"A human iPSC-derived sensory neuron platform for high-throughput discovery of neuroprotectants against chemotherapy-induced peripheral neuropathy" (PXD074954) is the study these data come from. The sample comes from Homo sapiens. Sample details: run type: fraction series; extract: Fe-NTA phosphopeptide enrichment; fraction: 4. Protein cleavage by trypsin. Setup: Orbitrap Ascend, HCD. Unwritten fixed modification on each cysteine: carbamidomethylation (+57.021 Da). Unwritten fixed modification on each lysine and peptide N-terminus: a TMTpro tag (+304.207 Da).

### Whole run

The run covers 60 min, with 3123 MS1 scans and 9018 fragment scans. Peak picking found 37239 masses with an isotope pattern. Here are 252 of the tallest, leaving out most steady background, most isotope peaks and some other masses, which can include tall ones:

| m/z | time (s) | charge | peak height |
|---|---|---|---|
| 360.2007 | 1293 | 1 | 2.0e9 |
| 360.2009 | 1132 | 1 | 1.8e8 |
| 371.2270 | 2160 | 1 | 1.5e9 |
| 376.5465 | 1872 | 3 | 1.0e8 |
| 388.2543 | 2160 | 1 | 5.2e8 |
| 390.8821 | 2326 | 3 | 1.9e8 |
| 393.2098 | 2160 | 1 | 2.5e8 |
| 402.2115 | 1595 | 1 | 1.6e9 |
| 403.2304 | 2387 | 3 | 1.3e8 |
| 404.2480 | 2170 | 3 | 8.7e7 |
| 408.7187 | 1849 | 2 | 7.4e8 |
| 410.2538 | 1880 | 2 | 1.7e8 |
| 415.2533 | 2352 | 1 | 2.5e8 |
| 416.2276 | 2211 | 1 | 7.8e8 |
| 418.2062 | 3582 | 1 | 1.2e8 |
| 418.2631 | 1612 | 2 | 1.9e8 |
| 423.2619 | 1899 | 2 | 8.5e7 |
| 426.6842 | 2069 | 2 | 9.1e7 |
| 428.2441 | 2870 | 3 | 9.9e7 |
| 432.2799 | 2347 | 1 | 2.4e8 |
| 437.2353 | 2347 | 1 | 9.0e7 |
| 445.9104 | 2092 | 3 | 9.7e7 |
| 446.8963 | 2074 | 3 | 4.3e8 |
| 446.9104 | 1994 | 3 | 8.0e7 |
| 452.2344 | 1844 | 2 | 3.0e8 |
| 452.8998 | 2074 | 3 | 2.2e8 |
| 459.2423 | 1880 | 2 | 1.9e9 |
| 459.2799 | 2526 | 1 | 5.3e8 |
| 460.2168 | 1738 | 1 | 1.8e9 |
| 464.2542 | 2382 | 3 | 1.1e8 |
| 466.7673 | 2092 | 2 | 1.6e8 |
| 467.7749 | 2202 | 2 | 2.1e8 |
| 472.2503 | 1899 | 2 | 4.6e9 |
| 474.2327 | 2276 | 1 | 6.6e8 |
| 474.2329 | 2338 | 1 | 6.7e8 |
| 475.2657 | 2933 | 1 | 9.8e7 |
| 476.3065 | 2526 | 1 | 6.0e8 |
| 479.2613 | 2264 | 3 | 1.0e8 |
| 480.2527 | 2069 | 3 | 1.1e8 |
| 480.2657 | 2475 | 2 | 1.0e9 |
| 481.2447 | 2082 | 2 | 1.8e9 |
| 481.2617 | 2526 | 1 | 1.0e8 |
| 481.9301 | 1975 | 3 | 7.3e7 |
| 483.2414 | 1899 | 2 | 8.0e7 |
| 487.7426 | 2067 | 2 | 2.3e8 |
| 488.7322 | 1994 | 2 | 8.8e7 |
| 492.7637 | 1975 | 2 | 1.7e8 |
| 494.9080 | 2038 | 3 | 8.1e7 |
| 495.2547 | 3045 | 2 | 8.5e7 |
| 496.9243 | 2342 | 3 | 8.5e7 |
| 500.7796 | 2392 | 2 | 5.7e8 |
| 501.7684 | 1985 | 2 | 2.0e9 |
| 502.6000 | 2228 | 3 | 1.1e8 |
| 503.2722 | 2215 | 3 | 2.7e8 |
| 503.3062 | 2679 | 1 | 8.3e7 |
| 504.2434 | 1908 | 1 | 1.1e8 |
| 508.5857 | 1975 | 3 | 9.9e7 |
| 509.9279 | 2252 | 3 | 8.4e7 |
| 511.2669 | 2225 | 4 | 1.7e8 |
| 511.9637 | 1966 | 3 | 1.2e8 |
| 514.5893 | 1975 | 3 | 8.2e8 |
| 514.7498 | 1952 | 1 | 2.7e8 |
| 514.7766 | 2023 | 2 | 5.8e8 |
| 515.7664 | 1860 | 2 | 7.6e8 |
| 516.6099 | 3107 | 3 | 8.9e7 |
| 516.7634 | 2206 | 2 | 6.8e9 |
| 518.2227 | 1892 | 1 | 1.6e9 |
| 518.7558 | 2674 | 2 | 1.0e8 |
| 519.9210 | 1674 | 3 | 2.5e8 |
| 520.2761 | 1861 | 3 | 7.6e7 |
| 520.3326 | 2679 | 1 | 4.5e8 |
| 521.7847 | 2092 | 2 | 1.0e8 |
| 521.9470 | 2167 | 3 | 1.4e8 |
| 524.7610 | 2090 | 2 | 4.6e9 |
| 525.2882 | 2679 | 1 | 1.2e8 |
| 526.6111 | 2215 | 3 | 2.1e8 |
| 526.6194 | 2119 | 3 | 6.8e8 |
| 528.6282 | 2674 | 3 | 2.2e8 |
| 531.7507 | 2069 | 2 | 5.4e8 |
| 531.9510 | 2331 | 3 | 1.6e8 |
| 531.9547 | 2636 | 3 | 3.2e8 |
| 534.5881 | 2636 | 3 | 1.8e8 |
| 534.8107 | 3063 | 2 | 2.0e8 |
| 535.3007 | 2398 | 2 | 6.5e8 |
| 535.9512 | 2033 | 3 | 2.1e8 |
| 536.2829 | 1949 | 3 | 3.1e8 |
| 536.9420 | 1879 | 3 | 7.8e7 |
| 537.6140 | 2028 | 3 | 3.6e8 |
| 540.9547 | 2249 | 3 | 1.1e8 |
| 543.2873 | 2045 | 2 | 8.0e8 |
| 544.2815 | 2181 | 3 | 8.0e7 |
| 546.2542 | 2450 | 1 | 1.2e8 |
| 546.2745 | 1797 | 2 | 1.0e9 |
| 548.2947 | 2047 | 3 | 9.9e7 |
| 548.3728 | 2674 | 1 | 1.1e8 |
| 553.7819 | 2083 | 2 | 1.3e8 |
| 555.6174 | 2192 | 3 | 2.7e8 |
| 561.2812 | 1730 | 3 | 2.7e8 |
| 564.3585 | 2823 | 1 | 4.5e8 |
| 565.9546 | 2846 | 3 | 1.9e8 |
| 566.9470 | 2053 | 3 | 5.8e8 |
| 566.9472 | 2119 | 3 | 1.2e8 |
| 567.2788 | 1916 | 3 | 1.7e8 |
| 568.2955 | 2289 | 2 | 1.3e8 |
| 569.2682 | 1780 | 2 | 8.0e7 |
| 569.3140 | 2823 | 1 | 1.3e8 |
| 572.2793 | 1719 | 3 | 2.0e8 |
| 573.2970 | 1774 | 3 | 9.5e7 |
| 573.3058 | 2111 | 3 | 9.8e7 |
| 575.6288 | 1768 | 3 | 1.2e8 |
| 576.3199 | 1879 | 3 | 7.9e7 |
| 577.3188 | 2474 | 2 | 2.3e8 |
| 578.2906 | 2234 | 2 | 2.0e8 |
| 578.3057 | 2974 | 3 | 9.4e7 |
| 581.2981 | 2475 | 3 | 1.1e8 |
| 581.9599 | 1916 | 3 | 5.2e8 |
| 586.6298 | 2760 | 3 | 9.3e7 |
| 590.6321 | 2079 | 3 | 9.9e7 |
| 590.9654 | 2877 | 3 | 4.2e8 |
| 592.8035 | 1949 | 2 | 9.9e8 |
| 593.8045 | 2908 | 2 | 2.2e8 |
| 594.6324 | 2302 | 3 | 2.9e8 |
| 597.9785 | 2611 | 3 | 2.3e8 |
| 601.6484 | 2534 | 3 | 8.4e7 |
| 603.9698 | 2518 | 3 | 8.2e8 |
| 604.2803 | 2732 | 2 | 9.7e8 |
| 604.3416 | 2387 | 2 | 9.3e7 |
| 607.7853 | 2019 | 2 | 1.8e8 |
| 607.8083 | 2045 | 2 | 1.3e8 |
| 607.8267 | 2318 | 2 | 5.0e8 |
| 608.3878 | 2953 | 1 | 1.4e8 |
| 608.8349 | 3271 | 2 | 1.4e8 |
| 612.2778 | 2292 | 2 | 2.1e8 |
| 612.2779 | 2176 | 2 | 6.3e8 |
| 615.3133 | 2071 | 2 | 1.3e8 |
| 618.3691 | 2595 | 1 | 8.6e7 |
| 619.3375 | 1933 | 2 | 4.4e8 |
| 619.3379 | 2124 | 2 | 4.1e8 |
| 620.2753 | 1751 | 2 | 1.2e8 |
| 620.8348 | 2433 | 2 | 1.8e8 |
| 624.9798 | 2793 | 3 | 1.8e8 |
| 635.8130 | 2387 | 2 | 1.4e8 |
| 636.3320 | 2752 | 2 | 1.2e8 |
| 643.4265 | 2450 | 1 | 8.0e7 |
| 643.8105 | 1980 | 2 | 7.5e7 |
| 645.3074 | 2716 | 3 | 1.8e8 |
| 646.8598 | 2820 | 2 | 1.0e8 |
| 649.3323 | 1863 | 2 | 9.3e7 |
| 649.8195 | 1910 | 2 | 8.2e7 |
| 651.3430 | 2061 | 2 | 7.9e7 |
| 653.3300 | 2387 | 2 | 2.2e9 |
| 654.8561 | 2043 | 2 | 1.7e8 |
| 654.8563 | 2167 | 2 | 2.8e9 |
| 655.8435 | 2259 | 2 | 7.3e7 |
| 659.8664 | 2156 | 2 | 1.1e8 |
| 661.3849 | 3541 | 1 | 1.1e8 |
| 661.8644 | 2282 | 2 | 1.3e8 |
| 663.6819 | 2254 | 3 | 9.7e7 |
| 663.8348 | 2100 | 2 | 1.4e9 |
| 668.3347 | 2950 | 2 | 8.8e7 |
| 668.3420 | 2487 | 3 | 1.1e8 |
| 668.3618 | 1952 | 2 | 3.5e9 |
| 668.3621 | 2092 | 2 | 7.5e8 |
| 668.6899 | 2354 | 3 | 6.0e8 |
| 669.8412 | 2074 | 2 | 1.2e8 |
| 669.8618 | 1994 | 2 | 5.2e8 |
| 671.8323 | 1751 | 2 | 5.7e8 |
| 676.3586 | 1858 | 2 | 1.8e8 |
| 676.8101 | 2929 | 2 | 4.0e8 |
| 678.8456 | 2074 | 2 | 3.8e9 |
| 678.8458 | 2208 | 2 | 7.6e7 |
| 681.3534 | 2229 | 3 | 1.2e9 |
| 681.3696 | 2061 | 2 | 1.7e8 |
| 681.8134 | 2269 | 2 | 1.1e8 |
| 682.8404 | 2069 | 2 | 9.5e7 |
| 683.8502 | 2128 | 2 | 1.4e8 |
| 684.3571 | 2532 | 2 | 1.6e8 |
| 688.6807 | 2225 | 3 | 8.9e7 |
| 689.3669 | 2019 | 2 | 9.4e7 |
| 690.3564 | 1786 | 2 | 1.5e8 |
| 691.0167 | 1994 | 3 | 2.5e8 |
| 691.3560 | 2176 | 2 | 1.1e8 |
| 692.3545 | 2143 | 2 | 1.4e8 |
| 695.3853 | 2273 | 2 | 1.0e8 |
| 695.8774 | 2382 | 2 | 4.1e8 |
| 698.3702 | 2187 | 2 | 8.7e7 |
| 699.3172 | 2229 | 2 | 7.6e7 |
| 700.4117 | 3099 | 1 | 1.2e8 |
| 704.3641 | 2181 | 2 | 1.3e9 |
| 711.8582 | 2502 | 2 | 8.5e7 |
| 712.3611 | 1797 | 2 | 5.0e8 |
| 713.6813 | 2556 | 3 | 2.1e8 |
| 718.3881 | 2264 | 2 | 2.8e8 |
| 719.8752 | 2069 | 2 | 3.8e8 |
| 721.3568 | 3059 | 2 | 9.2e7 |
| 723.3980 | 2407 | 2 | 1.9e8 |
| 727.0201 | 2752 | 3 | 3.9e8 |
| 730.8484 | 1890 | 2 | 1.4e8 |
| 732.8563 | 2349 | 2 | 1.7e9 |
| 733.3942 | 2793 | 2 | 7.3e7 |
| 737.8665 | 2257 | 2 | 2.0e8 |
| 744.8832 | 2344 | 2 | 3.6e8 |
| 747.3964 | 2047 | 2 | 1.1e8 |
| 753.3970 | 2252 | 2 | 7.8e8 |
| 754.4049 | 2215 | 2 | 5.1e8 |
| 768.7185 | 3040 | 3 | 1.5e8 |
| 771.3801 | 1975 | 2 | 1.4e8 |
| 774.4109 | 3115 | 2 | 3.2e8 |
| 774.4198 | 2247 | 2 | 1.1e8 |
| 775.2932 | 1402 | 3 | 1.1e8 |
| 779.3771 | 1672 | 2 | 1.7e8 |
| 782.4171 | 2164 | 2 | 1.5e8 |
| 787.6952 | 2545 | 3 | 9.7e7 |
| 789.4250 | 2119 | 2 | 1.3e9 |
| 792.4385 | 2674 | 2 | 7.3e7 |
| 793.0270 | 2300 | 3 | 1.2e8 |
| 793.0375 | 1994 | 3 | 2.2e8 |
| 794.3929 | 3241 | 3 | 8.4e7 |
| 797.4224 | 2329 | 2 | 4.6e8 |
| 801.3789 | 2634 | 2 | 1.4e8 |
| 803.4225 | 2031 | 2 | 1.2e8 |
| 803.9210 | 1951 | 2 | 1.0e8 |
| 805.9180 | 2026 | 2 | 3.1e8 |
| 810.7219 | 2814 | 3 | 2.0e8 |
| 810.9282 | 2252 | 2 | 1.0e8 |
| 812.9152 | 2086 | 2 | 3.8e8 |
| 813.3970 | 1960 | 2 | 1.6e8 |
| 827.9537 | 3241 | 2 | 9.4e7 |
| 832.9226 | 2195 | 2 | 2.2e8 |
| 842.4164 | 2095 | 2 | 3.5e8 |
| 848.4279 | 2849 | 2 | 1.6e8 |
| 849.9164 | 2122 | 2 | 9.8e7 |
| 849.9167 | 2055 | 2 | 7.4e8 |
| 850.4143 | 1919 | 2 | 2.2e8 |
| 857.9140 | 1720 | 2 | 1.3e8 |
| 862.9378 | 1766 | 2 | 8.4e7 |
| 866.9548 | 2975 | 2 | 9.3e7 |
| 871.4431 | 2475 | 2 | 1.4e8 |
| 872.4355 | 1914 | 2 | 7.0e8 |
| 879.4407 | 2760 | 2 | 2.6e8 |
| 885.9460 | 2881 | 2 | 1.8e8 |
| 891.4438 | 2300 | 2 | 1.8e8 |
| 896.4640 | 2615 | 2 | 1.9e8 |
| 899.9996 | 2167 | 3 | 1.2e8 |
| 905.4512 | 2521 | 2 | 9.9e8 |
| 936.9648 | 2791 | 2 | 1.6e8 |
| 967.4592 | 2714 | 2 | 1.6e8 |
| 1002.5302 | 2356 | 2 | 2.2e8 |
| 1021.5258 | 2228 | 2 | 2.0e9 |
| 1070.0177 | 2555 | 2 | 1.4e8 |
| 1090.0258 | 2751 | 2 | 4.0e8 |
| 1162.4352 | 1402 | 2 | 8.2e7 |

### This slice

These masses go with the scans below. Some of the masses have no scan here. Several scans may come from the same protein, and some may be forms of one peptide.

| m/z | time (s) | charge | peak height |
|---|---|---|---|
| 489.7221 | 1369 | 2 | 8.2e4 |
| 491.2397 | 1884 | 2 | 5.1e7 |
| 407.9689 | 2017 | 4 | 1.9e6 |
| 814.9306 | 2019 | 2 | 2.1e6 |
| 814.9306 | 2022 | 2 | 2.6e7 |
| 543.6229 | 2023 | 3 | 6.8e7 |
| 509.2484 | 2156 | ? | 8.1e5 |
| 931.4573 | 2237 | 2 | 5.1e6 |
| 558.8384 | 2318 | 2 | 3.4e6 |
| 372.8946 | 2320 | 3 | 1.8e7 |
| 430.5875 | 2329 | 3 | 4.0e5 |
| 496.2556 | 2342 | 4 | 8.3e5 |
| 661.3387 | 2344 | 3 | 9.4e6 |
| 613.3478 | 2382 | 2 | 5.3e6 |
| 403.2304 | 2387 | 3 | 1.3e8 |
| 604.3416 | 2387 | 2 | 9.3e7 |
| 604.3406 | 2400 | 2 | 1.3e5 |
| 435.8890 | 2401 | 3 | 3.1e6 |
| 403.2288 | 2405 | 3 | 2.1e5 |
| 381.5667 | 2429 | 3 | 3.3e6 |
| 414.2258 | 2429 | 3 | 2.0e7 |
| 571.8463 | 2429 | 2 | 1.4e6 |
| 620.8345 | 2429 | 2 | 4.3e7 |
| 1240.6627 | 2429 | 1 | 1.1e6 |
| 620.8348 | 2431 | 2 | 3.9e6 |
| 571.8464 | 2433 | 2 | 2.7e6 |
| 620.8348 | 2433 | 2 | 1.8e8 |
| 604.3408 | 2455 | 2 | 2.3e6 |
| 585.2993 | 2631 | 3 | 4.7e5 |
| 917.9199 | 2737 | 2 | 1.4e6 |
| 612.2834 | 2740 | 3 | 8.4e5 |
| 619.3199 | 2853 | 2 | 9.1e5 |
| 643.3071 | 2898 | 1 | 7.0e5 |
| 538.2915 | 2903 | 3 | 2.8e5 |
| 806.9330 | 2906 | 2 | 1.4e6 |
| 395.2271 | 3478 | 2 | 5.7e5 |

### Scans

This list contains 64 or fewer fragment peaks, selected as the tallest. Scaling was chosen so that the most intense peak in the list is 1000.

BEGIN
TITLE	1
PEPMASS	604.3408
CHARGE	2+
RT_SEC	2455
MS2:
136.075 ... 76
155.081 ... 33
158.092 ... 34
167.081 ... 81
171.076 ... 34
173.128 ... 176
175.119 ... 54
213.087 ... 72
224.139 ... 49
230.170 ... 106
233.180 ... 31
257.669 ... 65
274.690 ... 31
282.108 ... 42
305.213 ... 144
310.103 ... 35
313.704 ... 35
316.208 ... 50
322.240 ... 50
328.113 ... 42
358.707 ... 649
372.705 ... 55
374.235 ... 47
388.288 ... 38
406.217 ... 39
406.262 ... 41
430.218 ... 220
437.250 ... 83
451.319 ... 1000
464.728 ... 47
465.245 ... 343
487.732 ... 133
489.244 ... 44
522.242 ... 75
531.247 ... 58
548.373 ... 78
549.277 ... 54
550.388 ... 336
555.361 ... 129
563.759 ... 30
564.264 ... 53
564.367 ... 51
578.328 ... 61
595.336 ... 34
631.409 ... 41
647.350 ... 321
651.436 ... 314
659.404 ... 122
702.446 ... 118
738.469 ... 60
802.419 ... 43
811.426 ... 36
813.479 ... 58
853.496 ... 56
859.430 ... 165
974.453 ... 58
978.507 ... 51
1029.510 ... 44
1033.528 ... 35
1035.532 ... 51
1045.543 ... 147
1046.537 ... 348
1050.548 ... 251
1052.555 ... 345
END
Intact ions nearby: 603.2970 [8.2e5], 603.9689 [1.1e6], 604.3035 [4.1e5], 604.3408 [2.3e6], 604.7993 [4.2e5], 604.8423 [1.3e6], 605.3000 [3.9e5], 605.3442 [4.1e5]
Match: TAS(-18.01)LPGYGR [weak]
Ions assigned: imm. Y (136.08), y1-NH3 (158.09), y1 (175.12), tag ion (305.21), b1 (406.26), y5 (549.28), precursor-H2O++ (595.34), a4 (631.41), b4 (659.40), y8 (802.42), b6 (813.48)

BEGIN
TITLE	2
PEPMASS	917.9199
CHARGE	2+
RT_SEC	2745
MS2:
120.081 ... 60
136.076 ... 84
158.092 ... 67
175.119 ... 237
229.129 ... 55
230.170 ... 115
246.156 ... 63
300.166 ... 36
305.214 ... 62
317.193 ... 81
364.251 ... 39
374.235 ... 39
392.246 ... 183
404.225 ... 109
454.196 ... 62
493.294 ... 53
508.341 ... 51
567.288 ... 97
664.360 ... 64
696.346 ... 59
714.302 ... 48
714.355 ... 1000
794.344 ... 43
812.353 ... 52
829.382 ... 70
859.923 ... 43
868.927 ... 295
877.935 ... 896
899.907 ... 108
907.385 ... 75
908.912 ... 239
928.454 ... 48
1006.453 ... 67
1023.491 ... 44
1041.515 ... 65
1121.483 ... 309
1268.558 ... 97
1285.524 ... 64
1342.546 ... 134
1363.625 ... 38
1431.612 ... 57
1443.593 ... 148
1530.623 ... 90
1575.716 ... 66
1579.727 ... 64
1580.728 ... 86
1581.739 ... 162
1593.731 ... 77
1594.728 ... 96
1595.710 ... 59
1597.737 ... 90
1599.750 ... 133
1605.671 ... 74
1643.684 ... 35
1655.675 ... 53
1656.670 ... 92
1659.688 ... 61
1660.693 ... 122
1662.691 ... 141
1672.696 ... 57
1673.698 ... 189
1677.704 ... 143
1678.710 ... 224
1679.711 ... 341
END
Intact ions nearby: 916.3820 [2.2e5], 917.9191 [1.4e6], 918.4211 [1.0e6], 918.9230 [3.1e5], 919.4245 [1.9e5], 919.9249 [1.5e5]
Match: STGNY(+79.97)VDFYSAAR [very strong]
Ions assigned: imm. F (120.08), imm. Y (136.08), y1-NH3 (158.09), y1 (175.12), y2-NH3 (229.13), y2 (246.16), y3-NH3 (300.17), tag ion (305.21), y3 (317.19), a1 (364.25), b1 (392.25), y4 (404.23), b2 (493.29), y5 (567.29), b4 (664.36), y6-H2O (696.35), y6 (714.36), y7-NH3 (812.35), y7 (829.38), precursor-H3PO4++ (868.93), b5 (907.39), precursor-H2O++ (908.91), y8 (928.45), b6 (1006.45), b7 (1121.48), b8 (1268.56), y10 (1285.52), y11 (1342.55), b9 (1431.61), y12 (1443.59), b12-NH3 (1643.68)

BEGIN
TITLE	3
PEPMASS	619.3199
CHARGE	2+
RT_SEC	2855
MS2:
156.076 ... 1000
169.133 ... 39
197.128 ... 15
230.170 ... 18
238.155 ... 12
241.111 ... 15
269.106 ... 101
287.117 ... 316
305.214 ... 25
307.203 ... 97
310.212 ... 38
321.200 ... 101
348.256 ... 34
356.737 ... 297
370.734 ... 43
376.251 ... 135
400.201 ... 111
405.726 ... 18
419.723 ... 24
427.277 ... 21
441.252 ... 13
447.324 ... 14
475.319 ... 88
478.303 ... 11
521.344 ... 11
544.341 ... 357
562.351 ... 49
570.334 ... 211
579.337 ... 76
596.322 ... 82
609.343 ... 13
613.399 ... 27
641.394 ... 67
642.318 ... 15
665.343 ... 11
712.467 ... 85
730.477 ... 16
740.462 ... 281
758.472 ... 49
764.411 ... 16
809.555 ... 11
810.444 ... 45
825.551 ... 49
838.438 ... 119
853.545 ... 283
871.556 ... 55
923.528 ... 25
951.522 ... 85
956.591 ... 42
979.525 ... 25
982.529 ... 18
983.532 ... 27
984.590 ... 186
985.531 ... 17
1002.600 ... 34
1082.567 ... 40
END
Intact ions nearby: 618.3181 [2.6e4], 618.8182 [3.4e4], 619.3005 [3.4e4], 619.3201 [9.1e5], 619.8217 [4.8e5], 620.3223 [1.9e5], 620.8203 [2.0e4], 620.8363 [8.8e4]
Match: AVS(+79.97)PVLMH [very strong]
Ions assigned: y1 (156.08), int. PV-CO (169.13), int. PV (197.13), y2-H2O (269.11), y2 (287.12), tag ion (305.21), int. PVL (310.21), a1 (348.26), b1 (376.25), y3 (400.20), int. PVLM (441.25), a2 (447.32), b2 (475.32), b3-H3PO4 (544.34), precursor-H3PO4++ (570.33), y5 (596.32), b4-H3PO4 (641.39), b3 (642.32), y6-H3PO4 (665.34), b5-H3PO4 (740.46), y7-H3PO4 (764.41), a5 (810.44), b5 (838.44), b6-H3PO4 (853.55), a6 (923.53), b6 (951.52), b7-H3PO4 (984.59), b7 (1082.57)

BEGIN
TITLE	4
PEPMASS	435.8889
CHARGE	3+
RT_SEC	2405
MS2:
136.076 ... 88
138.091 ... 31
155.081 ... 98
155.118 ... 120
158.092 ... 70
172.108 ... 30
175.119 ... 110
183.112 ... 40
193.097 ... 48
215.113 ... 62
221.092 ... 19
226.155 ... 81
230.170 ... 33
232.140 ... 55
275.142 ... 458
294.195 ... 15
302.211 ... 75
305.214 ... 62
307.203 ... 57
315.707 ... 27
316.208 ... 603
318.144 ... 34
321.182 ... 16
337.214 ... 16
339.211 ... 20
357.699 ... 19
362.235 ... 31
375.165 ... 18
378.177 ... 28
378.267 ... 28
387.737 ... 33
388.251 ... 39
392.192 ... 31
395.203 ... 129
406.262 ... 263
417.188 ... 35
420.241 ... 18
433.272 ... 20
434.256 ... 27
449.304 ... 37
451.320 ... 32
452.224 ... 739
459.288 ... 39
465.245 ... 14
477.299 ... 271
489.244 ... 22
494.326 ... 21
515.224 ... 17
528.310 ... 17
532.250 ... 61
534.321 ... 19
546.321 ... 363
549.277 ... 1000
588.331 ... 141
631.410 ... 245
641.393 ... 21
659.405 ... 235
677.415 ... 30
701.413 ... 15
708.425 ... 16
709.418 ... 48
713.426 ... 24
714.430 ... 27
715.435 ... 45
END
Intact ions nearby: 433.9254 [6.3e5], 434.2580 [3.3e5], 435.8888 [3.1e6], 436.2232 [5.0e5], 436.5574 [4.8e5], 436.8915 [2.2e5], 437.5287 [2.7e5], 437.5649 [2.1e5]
Match: TAS(+79.97)LPGYGR [very strong]
Ions assigned: imm. Y (136.08), int. PG (155.08), y1-NH3 (158.09), y1 (175.12), int. GY-CO (193.10), y2-NH3 (215.11), int. GY (221.09), y2 (232.14), y5++ (275.14), tag ion (305.21), int. PGY (318.14), int. PGYG (375.17), y3-NH3 (378.18), a1 (378.27), y3 (395.20), b1 (406.26), a2 (449.30), y4 (452.22), b2-H2O (459.29), b2 (477.30), y5-NH3 (532.25), b3-H3PO4 (546.32), y5 (549.28), b4-H3PO4 (659.41)

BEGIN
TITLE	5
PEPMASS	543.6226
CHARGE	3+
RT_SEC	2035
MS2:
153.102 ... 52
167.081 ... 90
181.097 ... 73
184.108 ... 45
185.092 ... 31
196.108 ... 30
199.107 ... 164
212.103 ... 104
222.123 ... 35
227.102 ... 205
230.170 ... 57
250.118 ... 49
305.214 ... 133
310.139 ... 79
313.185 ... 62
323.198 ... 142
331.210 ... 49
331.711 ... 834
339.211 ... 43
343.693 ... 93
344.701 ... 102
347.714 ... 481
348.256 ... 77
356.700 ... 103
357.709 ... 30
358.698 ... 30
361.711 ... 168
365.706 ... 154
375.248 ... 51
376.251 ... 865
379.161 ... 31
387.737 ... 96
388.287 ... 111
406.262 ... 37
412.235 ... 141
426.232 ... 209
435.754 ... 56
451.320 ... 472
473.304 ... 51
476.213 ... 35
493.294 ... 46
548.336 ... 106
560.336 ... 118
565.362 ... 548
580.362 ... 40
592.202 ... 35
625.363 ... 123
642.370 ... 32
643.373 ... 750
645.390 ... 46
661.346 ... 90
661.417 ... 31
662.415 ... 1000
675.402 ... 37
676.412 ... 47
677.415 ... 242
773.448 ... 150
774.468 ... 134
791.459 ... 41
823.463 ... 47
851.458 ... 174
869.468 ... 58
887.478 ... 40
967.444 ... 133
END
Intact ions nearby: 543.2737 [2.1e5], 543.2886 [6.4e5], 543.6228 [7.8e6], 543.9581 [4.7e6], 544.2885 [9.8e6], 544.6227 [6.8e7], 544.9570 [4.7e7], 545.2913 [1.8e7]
Match: APST(+79.97)PEPNK [very strong]
Ions assigned: int. PS-H2O (167.08), int. PN-CO (184.11), int. PS (185.09), int. PE-CO (199.11), int. PN (212.10), int. PE (227.10), tag ion (305.21), y3-NH3++ (323.20), y3++ (331.71), a1 (348.26), b1 (376.25), y5-H2O++ (435.75), y1 (451.32), b2 (473.30), y2-NH3 (548.34), b3 (560.34), y2 (565.36), int. PST(+79.97)PE (592.20), b4-H3PO4 (643.37), y3-NH3 (645.39), y3 (662.42), y4-H2O (773.45), y4 (791.46), b6-H3PO4 (869.47), b6 (967.44)

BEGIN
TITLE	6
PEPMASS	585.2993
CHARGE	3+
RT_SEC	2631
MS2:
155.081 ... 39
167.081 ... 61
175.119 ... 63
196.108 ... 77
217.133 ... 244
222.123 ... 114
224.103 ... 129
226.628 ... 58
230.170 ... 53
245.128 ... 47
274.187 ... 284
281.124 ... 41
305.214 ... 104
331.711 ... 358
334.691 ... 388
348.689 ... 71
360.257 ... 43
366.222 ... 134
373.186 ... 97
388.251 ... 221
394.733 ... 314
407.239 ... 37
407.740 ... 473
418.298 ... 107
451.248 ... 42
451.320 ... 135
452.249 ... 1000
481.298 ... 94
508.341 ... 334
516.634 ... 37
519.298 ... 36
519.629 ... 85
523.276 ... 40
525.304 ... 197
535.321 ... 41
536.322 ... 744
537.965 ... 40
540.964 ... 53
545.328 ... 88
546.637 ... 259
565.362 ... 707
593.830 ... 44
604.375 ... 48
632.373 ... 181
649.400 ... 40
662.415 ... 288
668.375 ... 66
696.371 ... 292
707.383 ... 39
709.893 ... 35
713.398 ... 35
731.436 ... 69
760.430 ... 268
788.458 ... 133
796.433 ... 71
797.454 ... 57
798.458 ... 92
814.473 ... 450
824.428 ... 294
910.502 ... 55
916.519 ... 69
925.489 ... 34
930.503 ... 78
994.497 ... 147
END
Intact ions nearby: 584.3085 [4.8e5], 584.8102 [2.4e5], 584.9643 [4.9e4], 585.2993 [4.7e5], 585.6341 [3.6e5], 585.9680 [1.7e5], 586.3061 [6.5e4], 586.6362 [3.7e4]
Match: M(+15.99)PFQTS(+79.97)PGGK [strong]
Ions assigned: tag ion (305.21), y4++ (331.71), y5-H3PO4++ (366.22), int. PFQ (373.19), y1 (451.32), b1 (452.25), y2 (508.34), y3 (565.36), b3-CH4SO (632.37), y4 (662.42), a3 (668.38), b3 (696.37), y5-H3PO4 (731.44), b4-CH4SO (760.43), a4 (796.43), b4 (824.43), b6-H3PO4 (994.50)

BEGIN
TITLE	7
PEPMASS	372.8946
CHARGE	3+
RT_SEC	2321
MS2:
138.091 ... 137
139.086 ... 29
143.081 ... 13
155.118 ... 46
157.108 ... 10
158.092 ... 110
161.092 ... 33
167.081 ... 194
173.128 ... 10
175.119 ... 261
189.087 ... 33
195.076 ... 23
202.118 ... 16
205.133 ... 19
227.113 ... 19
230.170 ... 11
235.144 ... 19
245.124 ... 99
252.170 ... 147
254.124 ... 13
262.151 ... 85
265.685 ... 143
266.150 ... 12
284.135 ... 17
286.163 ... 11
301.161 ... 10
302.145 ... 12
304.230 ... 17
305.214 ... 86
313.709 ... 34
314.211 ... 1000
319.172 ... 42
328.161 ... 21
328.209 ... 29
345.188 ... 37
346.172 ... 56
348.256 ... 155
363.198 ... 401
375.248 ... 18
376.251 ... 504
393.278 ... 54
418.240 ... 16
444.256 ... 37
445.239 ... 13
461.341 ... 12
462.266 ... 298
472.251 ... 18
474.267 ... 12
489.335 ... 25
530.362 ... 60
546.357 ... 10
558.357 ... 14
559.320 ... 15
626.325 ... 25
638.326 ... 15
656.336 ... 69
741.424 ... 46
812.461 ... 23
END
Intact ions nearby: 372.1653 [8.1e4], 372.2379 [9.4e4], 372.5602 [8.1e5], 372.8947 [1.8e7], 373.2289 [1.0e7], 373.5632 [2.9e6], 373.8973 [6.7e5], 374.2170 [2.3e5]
Match: ALS(-18.01)PVTSR [strong]
Ions assigned: int. S(-18.01)P-CO (139.09), y1-H2O (157.11), y1-NH3 (158.09), int. TS-CO (161.09), int. S(-18.01)P (167.08), y1 (175.12), int. TS (189.09), y2-NH3 (245.12), y2 (262.15), int. S(-18.01)PV (266.15), tag ion (305.21), y3-H2O (345.19), y3-NH3 (346.17), a1 (348.26), y3 (363.20), b1 (376.25), y4-H2O (444.26), y4-NH3 (445.24), a2 (461.34), y4 (462.27), b2 (489.34), a3 (530.36), b3 (558.36), y5 (559.32), y7 (741.42)

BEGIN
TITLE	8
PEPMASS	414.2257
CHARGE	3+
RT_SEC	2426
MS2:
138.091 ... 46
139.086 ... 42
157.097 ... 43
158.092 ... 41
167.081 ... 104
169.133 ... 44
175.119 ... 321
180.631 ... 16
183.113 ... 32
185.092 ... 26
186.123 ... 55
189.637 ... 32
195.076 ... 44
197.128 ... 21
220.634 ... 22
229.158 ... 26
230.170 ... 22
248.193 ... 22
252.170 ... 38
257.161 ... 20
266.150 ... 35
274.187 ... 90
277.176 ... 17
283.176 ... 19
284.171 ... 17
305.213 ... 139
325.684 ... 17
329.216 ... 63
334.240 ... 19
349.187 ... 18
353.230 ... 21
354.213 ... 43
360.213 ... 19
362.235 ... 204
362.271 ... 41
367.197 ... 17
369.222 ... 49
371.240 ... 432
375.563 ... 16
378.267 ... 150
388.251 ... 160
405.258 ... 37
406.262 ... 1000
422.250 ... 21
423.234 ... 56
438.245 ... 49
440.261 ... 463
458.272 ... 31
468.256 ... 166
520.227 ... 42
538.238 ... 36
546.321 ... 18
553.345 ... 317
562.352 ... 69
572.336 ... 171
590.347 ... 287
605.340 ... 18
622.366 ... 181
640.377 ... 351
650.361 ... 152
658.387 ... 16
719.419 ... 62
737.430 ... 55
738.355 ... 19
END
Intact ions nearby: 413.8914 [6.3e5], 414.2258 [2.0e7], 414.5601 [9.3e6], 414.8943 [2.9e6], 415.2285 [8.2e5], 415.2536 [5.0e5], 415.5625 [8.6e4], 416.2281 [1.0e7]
Match: TPSIS(+79.97)PVR [very strong]
Ions assigned: int. PS-CO (157.10), y1-NH3 (158.09), int. PS-H2O (167.08), int. PV-CO (169.13), y1 (175.12), int. PS (185.09), y3++ (186.12), int. PV (197.13), y4-H3PO4++ (220.63), y2-NH3 (257.16), y2 (274.19), y5-H3PO4++ (277.18), tag ion (305.21), y3-H2O (353.23), y3-NH3 (354.21), y7-H3PO4++ (369.22), y3 (371.24), a1 (378.27), b1 (406.26), y4-H3PO4 (440.26), y4-H2O (520.23), y4 (538.24), y5-H3PO4 (553.35), a3 (562.35), b3-H2O (572.34), b3 (590.35), y6-H3PO4 (640.38), y7-H3PO4 (737.43), y6 (738.36)

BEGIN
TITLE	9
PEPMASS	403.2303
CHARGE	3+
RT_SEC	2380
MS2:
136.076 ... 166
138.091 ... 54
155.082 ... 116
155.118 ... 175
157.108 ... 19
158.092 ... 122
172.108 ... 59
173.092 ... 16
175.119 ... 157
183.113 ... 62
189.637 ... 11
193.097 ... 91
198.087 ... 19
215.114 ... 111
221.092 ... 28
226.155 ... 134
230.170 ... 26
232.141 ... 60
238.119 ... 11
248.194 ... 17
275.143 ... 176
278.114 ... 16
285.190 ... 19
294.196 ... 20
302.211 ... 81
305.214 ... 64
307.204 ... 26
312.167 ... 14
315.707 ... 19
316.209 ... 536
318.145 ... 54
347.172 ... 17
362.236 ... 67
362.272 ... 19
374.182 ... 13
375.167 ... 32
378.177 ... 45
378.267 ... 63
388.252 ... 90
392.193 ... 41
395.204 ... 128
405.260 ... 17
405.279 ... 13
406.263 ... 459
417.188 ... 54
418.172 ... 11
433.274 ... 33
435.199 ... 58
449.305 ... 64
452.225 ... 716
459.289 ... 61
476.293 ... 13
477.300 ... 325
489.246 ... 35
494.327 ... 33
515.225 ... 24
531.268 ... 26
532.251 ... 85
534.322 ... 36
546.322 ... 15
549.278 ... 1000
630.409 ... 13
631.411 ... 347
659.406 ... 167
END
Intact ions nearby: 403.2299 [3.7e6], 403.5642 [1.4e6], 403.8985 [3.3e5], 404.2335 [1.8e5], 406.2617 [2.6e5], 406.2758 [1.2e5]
Against scan 4, the neutral mass is about 97.98 Da lighter. Recurring here: that scan's b1, b2, y1, y2, y3, y4, y5 and y5++.
Match: TAS(-18.01)LPGYGR [strong]
Ions assigned: imm. Y (136.08), int. PG (155.08), int. S(-18.01)L-CO (155.12), y1-H2O (157.11), y1-NH3 (158.09), y1 (175.12), int. S(-18.01)L (183.11), int. GY-CO (193.10), y2-NH3 (215.11), int. GY (221.09), y2 (232.14), y5++ (275.14), int. GYG (278.11), tag ion (305.21), int. PGY (318.15), int. PGYG (375.17), y3-NH3 (378.18), a1 (378.27), y3 (395.20), b1 (406.26), y4-NH3 (435.20), a2 (449.31), y4 (452.23), b2-H2O (459.29), b2 (477.30), y5-NH3 (532.25), b3 (546.32), y5 (549.28), a4 (631.41), b4 (659.41)

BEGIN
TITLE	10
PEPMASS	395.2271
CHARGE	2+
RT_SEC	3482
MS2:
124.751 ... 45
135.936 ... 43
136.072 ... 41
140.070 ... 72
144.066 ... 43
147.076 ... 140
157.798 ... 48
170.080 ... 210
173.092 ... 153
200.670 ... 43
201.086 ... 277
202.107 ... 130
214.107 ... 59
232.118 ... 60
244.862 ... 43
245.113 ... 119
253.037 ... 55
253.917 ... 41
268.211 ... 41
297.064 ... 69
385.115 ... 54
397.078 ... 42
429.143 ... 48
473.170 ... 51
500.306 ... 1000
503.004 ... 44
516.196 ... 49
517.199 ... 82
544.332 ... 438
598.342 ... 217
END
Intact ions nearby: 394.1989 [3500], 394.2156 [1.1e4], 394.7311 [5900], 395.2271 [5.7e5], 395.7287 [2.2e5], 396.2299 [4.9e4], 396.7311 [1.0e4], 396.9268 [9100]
Match: not identified

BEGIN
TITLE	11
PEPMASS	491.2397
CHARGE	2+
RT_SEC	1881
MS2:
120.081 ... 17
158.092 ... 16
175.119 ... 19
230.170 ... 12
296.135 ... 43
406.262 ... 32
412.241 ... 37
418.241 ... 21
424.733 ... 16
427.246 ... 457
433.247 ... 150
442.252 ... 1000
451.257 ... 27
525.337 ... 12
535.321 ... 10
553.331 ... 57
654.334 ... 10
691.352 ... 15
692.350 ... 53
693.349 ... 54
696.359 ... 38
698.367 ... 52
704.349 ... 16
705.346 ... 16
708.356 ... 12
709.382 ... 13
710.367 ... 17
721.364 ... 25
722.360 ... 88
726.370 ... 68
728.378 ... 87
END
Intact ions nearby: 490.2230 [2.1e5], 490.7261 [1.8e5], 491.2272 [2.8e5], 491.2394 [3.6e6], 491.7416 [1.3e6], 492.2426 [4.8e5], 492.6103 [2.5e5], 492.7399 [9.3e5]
Match: not identified

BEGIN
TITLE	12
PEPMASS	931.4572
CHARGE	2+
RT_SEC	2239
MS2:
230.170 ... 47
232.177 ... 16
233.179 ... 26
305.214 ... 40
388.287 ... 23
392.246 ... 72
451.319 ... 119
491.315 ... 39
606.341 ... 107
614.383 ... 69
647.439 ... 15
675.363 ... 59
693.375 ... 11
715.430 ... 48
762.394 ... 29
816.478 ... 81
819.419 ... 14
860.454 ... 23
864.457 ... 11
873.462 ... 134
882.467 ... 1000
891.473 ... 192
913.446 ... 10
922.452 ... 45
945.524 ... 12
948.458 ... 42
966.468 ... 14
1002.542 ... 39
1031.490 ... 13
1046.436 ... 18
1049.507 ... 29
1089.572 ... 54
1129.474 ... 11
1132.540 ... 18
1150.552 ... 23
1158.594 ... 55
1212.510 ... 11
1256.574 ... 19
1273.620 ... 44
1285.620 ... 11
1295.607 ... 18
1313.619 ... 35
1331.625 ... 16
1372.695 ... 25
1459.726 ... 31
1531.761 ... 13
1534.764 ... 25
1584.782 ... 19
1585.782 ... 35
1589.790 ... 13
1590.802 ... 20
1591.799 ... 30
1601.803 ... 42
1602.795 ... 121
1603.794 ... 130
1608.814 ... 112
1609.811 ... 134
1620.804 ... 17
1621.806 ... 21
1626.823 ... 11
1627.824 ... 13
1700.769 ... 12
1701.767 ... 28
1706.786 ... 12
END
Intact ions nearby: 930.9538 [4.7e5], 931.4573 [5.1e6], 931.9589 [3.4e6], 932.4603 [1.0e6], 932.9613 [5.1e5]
Match: SVDS(+79.97)SGETTYK [moderate]; else SVDSS(+79.97)GETTYK [very weak]
The site of the modification is ambiguous.
Ions assigned for the first candidate: tag ion (305.21), b1 (392.25), y1 (451.32), b2 (491.32), b3 (606.34), y2 (614.38), b4-H3PO4 (675.36), y3 (715.43), b5-H3PO4 (762.39), y4 (816.48), b6-H3PO4 (819.42), precursor-H3PO4++ (882.47), precursor-H2O++ (922.45), y5 (945.52), b7-H3PO4 (948.46), y6 (1002.54), b7 (1046.44), b8-H3PO4 (1049.51), y7 (1089.57), b8-H2O (1129.47), b9-H3PO4 (1150.55), y8-H3PO4 (1158.59), y8 (1256.57), y9-H3PO4 (1273.62), b10-H3PO4 (1313.62), y10-H3PO4 (1372.70)

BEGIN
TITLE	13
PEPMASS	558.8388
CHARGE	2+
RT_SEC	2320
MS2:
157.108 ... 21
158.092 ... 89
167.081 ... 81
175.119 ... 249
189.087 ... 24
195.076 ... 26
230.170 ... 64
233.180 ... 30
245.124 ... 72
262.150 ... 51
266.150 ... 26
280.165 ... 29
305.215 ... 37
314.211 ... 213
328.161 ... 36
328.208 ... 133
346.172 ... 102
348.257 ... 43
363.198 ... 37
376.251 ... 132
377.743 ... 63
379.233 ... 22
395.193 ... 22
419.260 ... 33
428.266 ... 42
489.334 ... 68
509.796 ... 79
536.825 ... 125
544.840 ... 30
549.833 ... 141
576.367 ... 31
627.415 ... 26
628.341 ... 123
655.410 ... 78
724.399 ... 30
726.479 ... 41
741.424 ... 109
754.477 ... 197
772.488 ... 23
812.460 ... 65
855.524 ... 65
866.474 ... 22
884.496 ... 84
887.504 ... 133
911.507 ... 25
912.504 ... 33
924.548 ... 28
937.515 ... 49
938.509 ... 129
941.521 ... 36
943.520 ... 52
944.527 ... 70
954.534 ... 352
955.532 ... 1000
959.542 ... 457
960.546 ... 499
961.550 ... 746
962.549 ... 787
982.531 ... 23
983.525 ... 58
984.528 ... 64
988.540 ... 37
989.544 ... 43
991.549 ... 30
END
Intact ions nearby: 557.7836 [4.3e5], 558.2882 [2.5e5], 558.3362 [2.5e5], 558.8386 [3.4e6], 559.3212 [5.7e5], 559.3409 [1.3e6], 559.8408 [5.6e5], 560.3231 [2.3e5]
The same neutral mass as scan 7, at another charge and at about the same time. Recurring here: that scan's b1, b2, y1, y2, y3 and y7.
Match: ALS(-18.01)PVTSR [moderate]
Ions assigned: y1-H2O (157.11), y1-NH3 (158.09), y1 (175.12), y2-NH3 (245.12), y2 (262.15), int. S(-18.01)PV (266.15), y5++ (280.17), tag ion (305.22), y3-NH3 (346.17), a1 (348.26), y3 (363.20), b1 (376.25), int. LS(-18.01)PV (379.23), b2 (489.33), precursor-H2O++ (549.83), a4 (627.42), y6 (628.34), b4 (655.41), y7-NH3 (724.40), a5 (726.48), y7 (741.42), b5 (754.48), b6 (855.52), b7-H2O (924.55)

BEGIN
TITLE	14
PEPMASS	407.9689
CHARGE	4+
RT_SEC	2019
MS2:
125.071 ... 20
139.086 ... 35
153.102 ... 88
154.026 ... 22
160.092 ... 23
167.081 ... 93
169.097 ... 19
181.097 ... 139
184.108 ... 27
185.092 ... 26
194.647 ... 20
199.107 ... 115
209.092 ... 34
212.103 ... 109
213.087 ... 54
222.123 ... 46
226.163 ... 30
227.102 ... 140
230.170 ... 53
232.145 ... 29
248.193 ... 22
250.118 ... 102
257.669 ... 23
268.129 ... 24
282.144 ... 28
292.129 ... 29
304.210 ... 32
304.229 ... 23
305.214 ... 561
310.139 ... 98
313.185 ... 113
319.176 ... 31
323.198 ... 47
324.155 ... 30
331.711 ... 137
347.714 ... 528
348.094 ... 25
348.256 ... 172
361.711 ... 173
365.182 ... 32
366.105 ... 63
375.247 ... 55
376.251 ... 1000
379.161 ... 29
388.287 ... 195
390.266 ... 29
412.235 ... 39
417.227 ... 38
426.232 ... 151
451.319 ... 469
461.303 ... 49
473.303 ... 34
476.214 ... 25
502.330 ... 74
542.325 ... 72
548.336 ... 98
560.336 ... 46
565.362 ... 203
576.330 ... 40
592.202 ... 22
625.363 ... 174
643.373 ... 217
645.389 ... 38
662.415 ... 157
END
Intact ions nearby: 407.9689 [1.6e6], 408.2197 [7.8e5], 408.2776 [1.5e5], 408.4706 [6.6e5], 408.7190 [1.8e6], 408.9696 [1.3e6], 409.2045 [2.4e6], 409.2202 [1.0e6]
The same neutral mass as scan 5, at another charge and at about the same time. Recurring here: scan 5's b1, b2, b3, y1, y2, y3 and y3++.
Match: APST(+79.97)PEPNK [strong]
Ions assigned: int. PS-H2O (167.08), int. PN-CO (184.11), int. PS (185.09), int. PE-CO (199.11), int. PE-H2O (209.09), int. PN (212.10), y1++ (226.16), int. PE (227.10), tag ion (305.21), y3-NH3++ (323.20), int. PEP (324.16), y3++ (331.71), int. PST(+79.97)-H2O (348.09), a1 (348.26), int. PST(+79.97) (366.11), b1 (376.25), y1 (451.32), b2 (473.30), b3-H2O (542.33), y2-NH3 (548.34), b3 (560.34), y2 (565.36), int. PST(+79.97)PE (592.20), b4-H3PO4 (643.37), y3-NH3 (645.39), y3 (662.42)

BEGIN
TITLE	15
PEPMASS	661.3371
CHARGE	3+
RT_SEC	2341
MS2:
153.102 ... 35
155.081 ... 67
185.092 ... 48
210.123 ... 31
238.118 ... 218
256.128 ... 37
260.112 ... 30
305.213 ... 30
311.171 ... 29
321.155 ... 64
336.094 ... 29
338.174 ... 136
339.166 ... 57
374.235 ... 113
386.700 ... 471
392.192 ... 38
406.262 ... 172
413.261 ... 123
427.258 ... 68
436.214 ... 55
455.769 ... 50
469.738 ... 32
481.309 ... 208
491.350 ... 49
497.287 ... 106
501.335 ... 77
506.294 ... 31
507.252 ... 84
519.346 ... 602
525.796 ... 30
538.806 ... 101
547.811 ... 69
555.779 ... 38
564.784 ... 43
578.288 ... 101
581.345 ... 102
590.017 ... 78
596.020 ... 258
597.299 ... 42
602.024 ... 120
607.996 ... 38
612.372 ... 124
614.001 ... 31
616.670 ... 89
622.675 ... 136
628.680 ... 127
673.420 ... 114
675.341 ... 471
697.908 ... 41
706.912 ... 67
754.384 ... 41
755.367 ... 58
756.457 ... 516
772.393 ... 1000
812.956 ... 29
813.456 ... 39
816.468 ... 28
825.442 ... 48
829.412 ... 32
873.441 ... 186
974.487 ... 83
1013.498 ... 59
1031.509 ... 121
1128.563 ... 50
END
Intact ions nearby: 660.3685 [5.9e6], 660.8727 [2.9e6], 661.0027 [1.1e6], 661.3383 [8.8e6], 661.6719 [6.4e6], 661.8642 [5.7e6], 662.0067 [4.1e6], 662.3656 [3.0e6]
Match: TLPGT(+79.97)PGTTPPAASSSR [very strong]
Ions assigned: int. PG (155.08), int. PGT-H2O (238.12), int. PGT (256.13), tag ion (305.21), int. PGT(+79.97) (336.09), y7++ (338.17), y8++ (386.70), b1 (406.26), y4 (436.21), a2 (491.35), b2-H2O (501.34), y5 (507.25), b2 (519.35), y12-H2O++ (555.78), y12++ (564.78), y6 (578.29), precursor-H3PO4+++ (628.68), b4 (673.42), y7 (675.34), y8-H2O (754.38), y8-NH3 (755.37), b5-H3PO4 (756.46), y8 (772.39), y9 (873.44), y10 (974.49), y11-H2O (1013.50), y11 (1031.51), y12 (1128.56)

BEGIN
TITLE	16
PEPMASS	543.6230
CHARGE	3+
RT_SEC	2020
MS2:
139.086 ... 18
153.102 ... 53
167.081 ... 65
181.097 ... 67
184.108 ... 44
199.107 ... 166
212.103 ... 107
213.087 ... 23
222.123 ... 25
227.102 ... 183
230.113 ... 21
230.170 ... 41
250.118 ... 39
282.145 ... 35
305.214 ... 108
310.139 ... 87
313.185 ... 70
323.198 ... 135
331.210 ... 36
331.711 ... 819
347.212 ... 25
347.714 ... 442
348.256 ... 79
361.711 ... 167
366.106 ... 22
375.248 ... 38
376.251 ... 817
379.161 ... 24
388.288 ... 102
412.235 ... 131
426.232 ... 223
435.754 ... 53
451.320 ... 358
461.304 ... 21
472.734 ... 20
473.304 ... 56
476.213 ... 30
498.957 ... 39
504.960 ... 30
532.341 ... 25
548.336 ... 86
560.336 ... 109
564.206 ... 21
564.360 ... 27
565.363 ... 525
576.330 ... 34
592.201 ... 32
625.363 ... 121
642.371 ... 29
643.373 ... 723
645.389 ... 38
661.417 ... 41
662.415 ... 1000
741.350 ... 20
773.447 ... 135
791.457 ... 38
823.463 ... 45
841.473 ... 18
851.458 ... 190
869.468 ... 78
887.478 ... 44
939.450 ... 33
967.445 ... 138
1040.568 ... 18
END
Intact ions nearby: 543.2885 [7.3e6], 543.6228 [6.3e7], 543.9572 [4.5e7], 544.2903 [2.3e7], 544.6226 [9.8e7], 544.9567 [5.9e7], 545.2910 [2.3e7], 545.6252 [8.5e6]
Same neutral mass as scan 14, at another charge and at about the same time. Recurring here: that scan's b1, b2, b3, y1, y2, y3 and y3++.
Match: APST(+79.97)PEPNK [very strong]
Ions assigned: int. PN-CO (184.11), int. PE-CO (199.11), int. PN (212.10), int. PE (227.10), tag ion (305.21), y3-NH3++ (323.20), y3++ (331.71), a1 (348.26), int. PST(+79.97) (366.11), b1 (376.25), y5-H2O++ (435.75), y1 (451.32), b2 (473.30), a3 (532.34), y2-NH3 (548.34), b3 (560.34), y2 (565.36), int. PST(+79.97)PE (592.20), b4-H3PO4 (643.37), y3-NH3 (645.39), y3 (662.42), b4 (741.35), y4-H2O (773.45), y4 (791.46), b6-H3PO4 (869.47), a6 (939.45), b6 (967.45)

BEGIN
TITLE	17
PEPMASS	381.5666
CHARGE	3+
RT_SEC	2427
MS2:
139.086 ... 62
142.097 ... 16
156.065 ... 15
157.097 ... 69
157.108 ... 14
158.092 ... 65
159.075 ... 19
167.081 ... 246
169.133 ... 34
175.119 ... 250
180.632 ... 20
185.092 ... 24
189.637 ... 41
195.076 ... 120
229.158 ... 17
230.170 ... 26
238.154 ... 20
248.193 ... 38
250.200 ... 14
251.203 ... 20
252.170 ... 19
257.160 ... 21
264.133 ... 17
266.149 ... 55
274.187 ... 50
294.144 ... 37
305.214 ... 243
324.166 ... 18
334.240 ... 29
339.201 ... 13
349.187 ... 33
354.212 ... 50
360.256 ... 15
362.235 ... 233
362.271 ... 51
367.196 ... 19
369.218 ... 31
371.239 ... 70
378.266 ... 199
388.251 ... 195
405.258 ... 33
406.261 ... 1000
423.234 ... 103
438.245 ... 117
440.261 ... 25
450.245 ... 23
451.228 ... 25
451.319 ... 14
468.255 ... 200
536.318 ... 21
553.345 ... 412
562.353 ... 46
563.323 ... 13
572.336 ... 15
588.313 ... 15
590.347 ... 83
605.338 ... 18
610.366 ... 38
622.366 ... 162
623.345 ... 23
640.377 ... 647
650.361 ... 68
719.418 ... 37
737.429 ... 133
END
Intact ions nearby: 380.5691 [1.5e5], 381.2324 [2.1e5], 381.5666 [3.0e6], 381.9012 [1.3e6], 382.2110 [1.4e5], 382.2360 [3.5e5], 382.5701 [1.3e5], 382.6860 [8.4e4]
Compared with scan 8, the neutral mass is about 97.98 Da lighter. Recurring here: that scan's b1, b3, y1, y2 and y3. Moved by the same mass: scan 8's y4 to 440.26, y6 to 640.38.
Match: TPSIS(-18.01)PVR [strong]
Ions assigned: int. S(-18.01)P-CO (139.09), int. PS-CO (157.10), y1-H2O (157.11), y1-NH3 (158.09), int. S(-18.01)P (167.08), y1 (175.12), int. PS (185.09), y2-NH3 (257.16), int. S(-18.01)PV (266.15), y2 (274.19), tag ion (305.21), y3-NH3 (354.21), int. PSIS(-18.01) (367.20), y7++ (369.22), y3 (371.24), a1 (378.27), b1 (406.26), y4-NH3 (423.23), y4 (440.26), y5-NH3 (536.32), y5 (553.35), a3 (562.35), b3-H2O (572.34), b3 (590.35), y6-H2O (622.37), y6-NH3 (623.35), y6 (640.38), y7-H2O (719.42), y7 (737.43)

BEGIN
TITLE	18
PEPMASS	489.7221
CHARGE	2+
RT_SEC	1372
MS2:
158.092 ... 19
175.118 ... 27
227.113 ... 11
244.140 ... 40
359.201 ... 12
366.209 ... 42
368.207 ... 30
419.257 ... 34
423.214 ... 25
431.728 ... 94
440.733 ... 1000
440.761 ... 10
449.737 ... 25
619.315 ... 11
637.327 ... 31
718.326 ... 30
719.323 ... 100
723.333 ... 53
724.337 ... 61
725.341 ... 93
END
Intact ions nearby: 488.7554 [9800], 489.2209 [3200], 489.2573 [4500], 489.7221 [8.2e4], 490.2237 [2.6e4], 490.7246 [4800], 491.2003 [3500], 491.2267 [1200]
Match: none found

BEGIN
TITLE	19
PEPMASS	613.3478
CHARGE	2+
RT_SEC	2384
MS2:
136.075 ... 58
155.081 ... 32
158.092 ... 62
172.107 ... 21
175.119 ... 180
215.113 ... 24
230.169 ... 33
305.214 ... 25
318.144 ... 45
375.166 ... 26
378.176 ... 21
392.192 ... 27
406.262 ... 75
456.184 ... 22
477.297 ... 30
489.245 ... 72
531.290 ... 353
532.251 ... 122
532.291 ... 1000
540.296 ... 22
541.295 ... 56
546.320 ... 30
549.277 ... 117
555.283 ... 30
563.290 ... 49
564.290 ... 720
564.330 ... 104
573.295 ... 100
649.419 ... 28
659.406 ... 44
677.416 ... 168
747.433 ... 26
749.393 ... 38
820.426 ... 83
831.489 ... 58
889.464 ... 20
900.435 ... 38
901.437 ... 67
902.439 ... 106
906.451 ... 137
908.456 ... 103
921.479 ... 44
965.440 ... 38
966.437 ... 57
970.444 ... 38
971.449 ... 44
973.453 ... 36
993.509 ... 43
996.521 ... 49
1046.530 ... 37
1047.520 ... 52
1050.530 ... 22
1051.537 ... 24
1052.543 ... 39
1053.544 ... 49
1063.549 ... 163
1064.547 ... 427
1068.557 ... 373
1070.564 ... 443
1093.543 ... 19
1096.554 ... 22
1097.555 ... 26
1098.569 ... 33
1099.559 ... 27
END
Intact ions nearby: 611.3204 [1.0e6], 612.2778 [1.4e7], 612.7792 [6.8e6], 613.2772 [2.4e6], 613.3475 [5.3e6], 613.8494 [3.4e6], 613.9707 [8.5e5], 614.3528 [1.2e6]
Relative to scan 9, the neutral mass is about 18.01 Da heavier. The peaks in common include scan 9's b1, b2, y1 and y5. Moved by the same mass: scan 9's b3 to 564.33, b4 to 677.42.
Match: TASLPGYGR [strong]
Ions assigned: imm. Y (136.08), y1-NH3 (158.09), y1 (175.12), y2-NH3 (215.11), tag ion (305.21), y3-NH3 (378.18), b1 (406.26), b2 (477.30), y5-NH3 (532.25), b3-H2O (546.32), y5 (549.28), b3 (564.33), a4 (649.42), b4-H2O (659.41), b4 (677.42), y7 (749.39), y8 (820.43), b6 (831.49)

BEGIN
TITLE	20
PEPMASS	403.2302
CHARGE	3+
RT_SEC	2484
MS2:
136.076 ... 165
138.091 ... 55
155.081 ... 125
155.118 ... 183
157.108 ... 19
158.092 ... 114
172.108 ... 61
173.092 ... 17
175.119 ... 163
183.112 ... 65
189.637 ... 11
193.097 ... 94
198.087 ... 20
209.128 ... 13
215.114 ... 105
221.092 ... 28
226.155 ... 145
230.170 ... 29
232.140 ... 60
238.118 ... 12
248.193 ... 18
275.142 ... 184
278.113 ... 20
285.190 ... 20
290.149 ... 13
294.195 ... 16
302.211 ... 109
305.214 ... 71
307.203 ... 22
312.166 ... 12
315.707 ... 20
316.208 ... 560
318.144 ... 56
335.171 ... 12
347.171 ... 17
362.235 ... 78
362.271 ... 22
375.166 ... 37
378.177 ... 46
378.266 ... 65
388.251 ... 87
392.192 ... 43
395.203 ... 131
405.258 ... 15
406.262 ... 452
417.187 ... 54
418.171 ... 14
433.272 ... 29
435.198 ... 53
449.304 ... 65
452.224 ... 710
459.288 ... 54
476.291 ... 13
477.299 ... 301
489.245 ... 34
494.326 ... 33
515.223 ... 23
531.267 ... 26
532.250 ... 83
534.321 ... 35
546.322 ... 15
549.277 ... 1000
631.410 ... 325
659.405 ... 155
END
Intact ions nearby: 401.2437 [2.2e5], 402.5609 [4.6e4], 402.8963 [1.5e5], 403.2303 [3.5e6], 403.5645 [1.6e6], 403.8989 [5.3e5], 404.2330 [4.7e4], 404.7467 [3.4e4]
Same precursor as scan 9, but 2 min later. Recurring here: that scan's b3, b4, y1, y2, y3, y4, y5 and y5++.
Match: TAS(-18.01)LPGYGR [strong]
Ions assigned: imm. Y (136.08), int. PG (155.08), int. S(-18.01)L-CO (155.12), y1-H2O (157.11), y1-NH3 (158.09), y1 (175.12), int. S(-18.01)L (183.11), int. GY-CO (193.10), y2-NH3 (215.11), int. GY (221.09), y2 (232.14), y5++ (275.14), int. GYG (278.11), tag ion (305.21), int. PGY (318.14), int. PGYG (375.17), y3-NH3 (378.18), a1 (378.27), y3 (395.20), b1 (406.26), y4-NH3 (435.20), a2 (449.30), y4 (452.22), b2-H2O (459.29), b2 (477.30), y5-NH3 (532.25), b3 (546.32), y5 (549.28), a4 (631.41), b4 (659.41)

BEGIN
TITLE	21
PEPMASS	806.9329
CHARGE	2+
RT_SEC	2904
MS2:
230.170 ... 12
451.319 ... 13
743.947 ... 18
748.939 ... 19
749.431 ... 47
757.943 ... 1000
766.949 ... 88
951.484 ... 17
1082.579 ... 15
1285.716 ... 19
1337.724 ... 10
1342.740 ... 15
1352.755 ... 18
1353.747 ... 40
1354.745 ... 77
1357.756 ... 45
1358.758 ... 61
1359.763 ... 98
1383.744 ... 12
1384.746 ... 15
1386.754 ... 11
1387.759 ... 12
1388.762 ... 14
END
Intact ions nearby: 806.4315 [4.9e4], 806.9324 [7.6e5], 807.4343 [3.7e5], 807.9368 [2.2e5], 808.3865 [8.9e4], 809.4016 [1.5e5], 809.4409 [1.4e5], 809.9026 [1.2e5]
Match: YS(+79.97)REELK [strong]
Ions assigned: y1 (451.32), precursor-H3PO4++ (757.94), b5-H3PO4 (951.48)

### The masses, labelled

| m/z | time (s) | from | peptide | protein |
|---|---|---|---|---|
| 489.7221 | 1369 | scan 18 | no label | - |
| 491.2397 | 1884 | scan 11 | no label | - |
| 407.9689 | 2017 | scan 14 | APST(+79.97)PEPNK | ZNF608 |
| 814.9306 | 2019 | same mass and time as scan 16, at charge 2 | APST(+79.97)PEPNK | ZNF608 |
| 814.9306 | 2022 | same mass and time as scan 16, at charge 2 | APST(+79.97)PEPNK | ZNF608 |
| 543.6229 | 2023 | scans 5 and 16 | APST(+79.97)PEPNK | ZNF608 |
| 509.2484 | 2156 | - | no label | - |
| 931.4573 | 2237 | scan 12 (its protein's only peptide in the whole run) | SVDS(+79.97)SGETTYK (site uncertain) | PIP5K1A (rests on one peptide) |
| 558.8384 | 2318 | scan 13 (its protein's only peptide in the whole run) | ALS(-18.01)PVTSR (uncertain) | EP400, if the peptide is right (rests on one peptide) |
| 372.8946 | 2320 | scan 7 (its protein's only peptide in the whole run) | ALS(-18.01)PVTSR | EP400 (rests on one peptide) |
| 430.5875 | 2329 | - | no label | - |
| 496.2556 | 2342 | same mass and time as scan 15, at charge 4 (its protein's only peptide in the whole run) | TLPGT(+79.97)PGTTPPAASSSR | DMWD (rests on one peptide) |
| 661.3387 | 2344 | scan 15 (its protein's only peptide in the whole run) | TLPGT(+79.97)PGTTPPAASSSR | DMWD (rests on one peptide) |
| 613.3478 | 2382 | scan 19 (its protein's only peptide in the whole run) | TASLPGYGR | ABLIM1 (rests on one peptide) |
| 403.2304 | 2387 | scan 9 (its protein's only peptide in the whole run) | TAS(-18.01)LPGYGR | ABLIM1 (rests on one peptide) |
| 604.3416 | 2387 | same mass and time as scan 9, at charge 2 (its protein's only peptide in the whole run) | TAS(-18.01)LPGYGR | ABLIM1 (rests on one peptide) |
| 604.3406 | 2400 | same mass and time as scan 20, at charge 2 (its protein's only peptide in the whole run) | TAS(-18.01)LPGYGR | ABLIM1 (rests on one peptide) |
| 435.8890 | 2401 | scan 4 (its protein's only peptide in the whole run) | TAS(+79.97)LPGYGR | ABLIM1 (rests on one peptide) |
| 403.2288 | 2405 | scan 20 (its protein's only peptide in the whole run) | TAS(-18.01)LPGYGR | ABLIM1 (rests on one peptide) |
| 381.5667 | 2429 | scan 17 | TPSIS(-18.01)PVR | CTNND2 |
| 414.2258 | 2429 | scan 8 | TPSIS(+79.97)PVR | CTNND2 |
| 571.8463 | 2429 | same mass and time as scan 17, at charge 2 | TPSIS(-18.01)PVR | CTNND2 |
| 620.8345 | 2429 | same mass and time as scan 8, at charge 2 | TPSIS(+79.97)PVR | CTNND2 |
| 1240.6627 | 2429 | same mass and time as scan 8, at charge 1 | TPSIS(+79.97)PVR | CTNND2 |
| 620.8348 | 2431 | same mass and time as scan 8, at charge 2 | TPSIS(+79.97)PVR | CTNND2 |
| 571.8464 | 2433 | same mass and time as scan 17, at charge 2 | TPSIS(-18.01)PVR | CTNND2 |
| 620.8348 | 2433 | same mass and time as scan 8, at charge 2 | TPSIS(+79.97)PVR | CTNND2 |
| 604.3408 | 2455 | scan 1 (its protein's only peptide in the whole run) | TAS(-18.01)LPGYGR (only a guess) | ABLIM1, if the peptide is right (rests on one peptide) |
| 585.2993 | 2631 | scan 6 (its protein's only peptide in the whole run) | M(+15.99)PFQTS(+79.97)PGGK | MECP2 (rests on one peptide) |
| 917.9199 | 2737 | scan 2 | STGNY(+79.97)VDFYSAAR | CTNND2 |
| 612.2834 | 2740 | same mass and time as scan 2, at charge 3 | STGNY(+79.97)VDFYSAAR | CTNND2 |
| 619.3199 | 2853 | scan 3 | AVS(+79.97)PVLMH | ZNF608 |
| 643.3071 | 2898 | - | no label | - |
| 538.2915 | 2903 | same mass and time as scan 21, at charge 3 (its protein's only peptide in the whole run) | YS(+79.97)REELK | SLC39A6 (rests on one peptide) |
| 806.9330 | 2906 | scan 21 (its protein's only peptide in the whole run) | YS(+79.97)REELK | SLC39A6 (rests on one peptide) |
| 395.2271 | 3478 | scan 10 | no label | - |

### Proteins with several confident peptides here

- Scans 2, 8 and 17: 2 peptides of Catenin delta-2 (CTNND2, Q9UQB3). These scans cover residues 1056-1063 and 1193-1205 of its 1225 residues.
- Scans 3, 5, 14 and 16: 2 peptides of Zinc finger protein 608 (ZNF608, Q9ULD9). These scans cover residues 1156-1164 and 1364-1371 of its 1512 residues.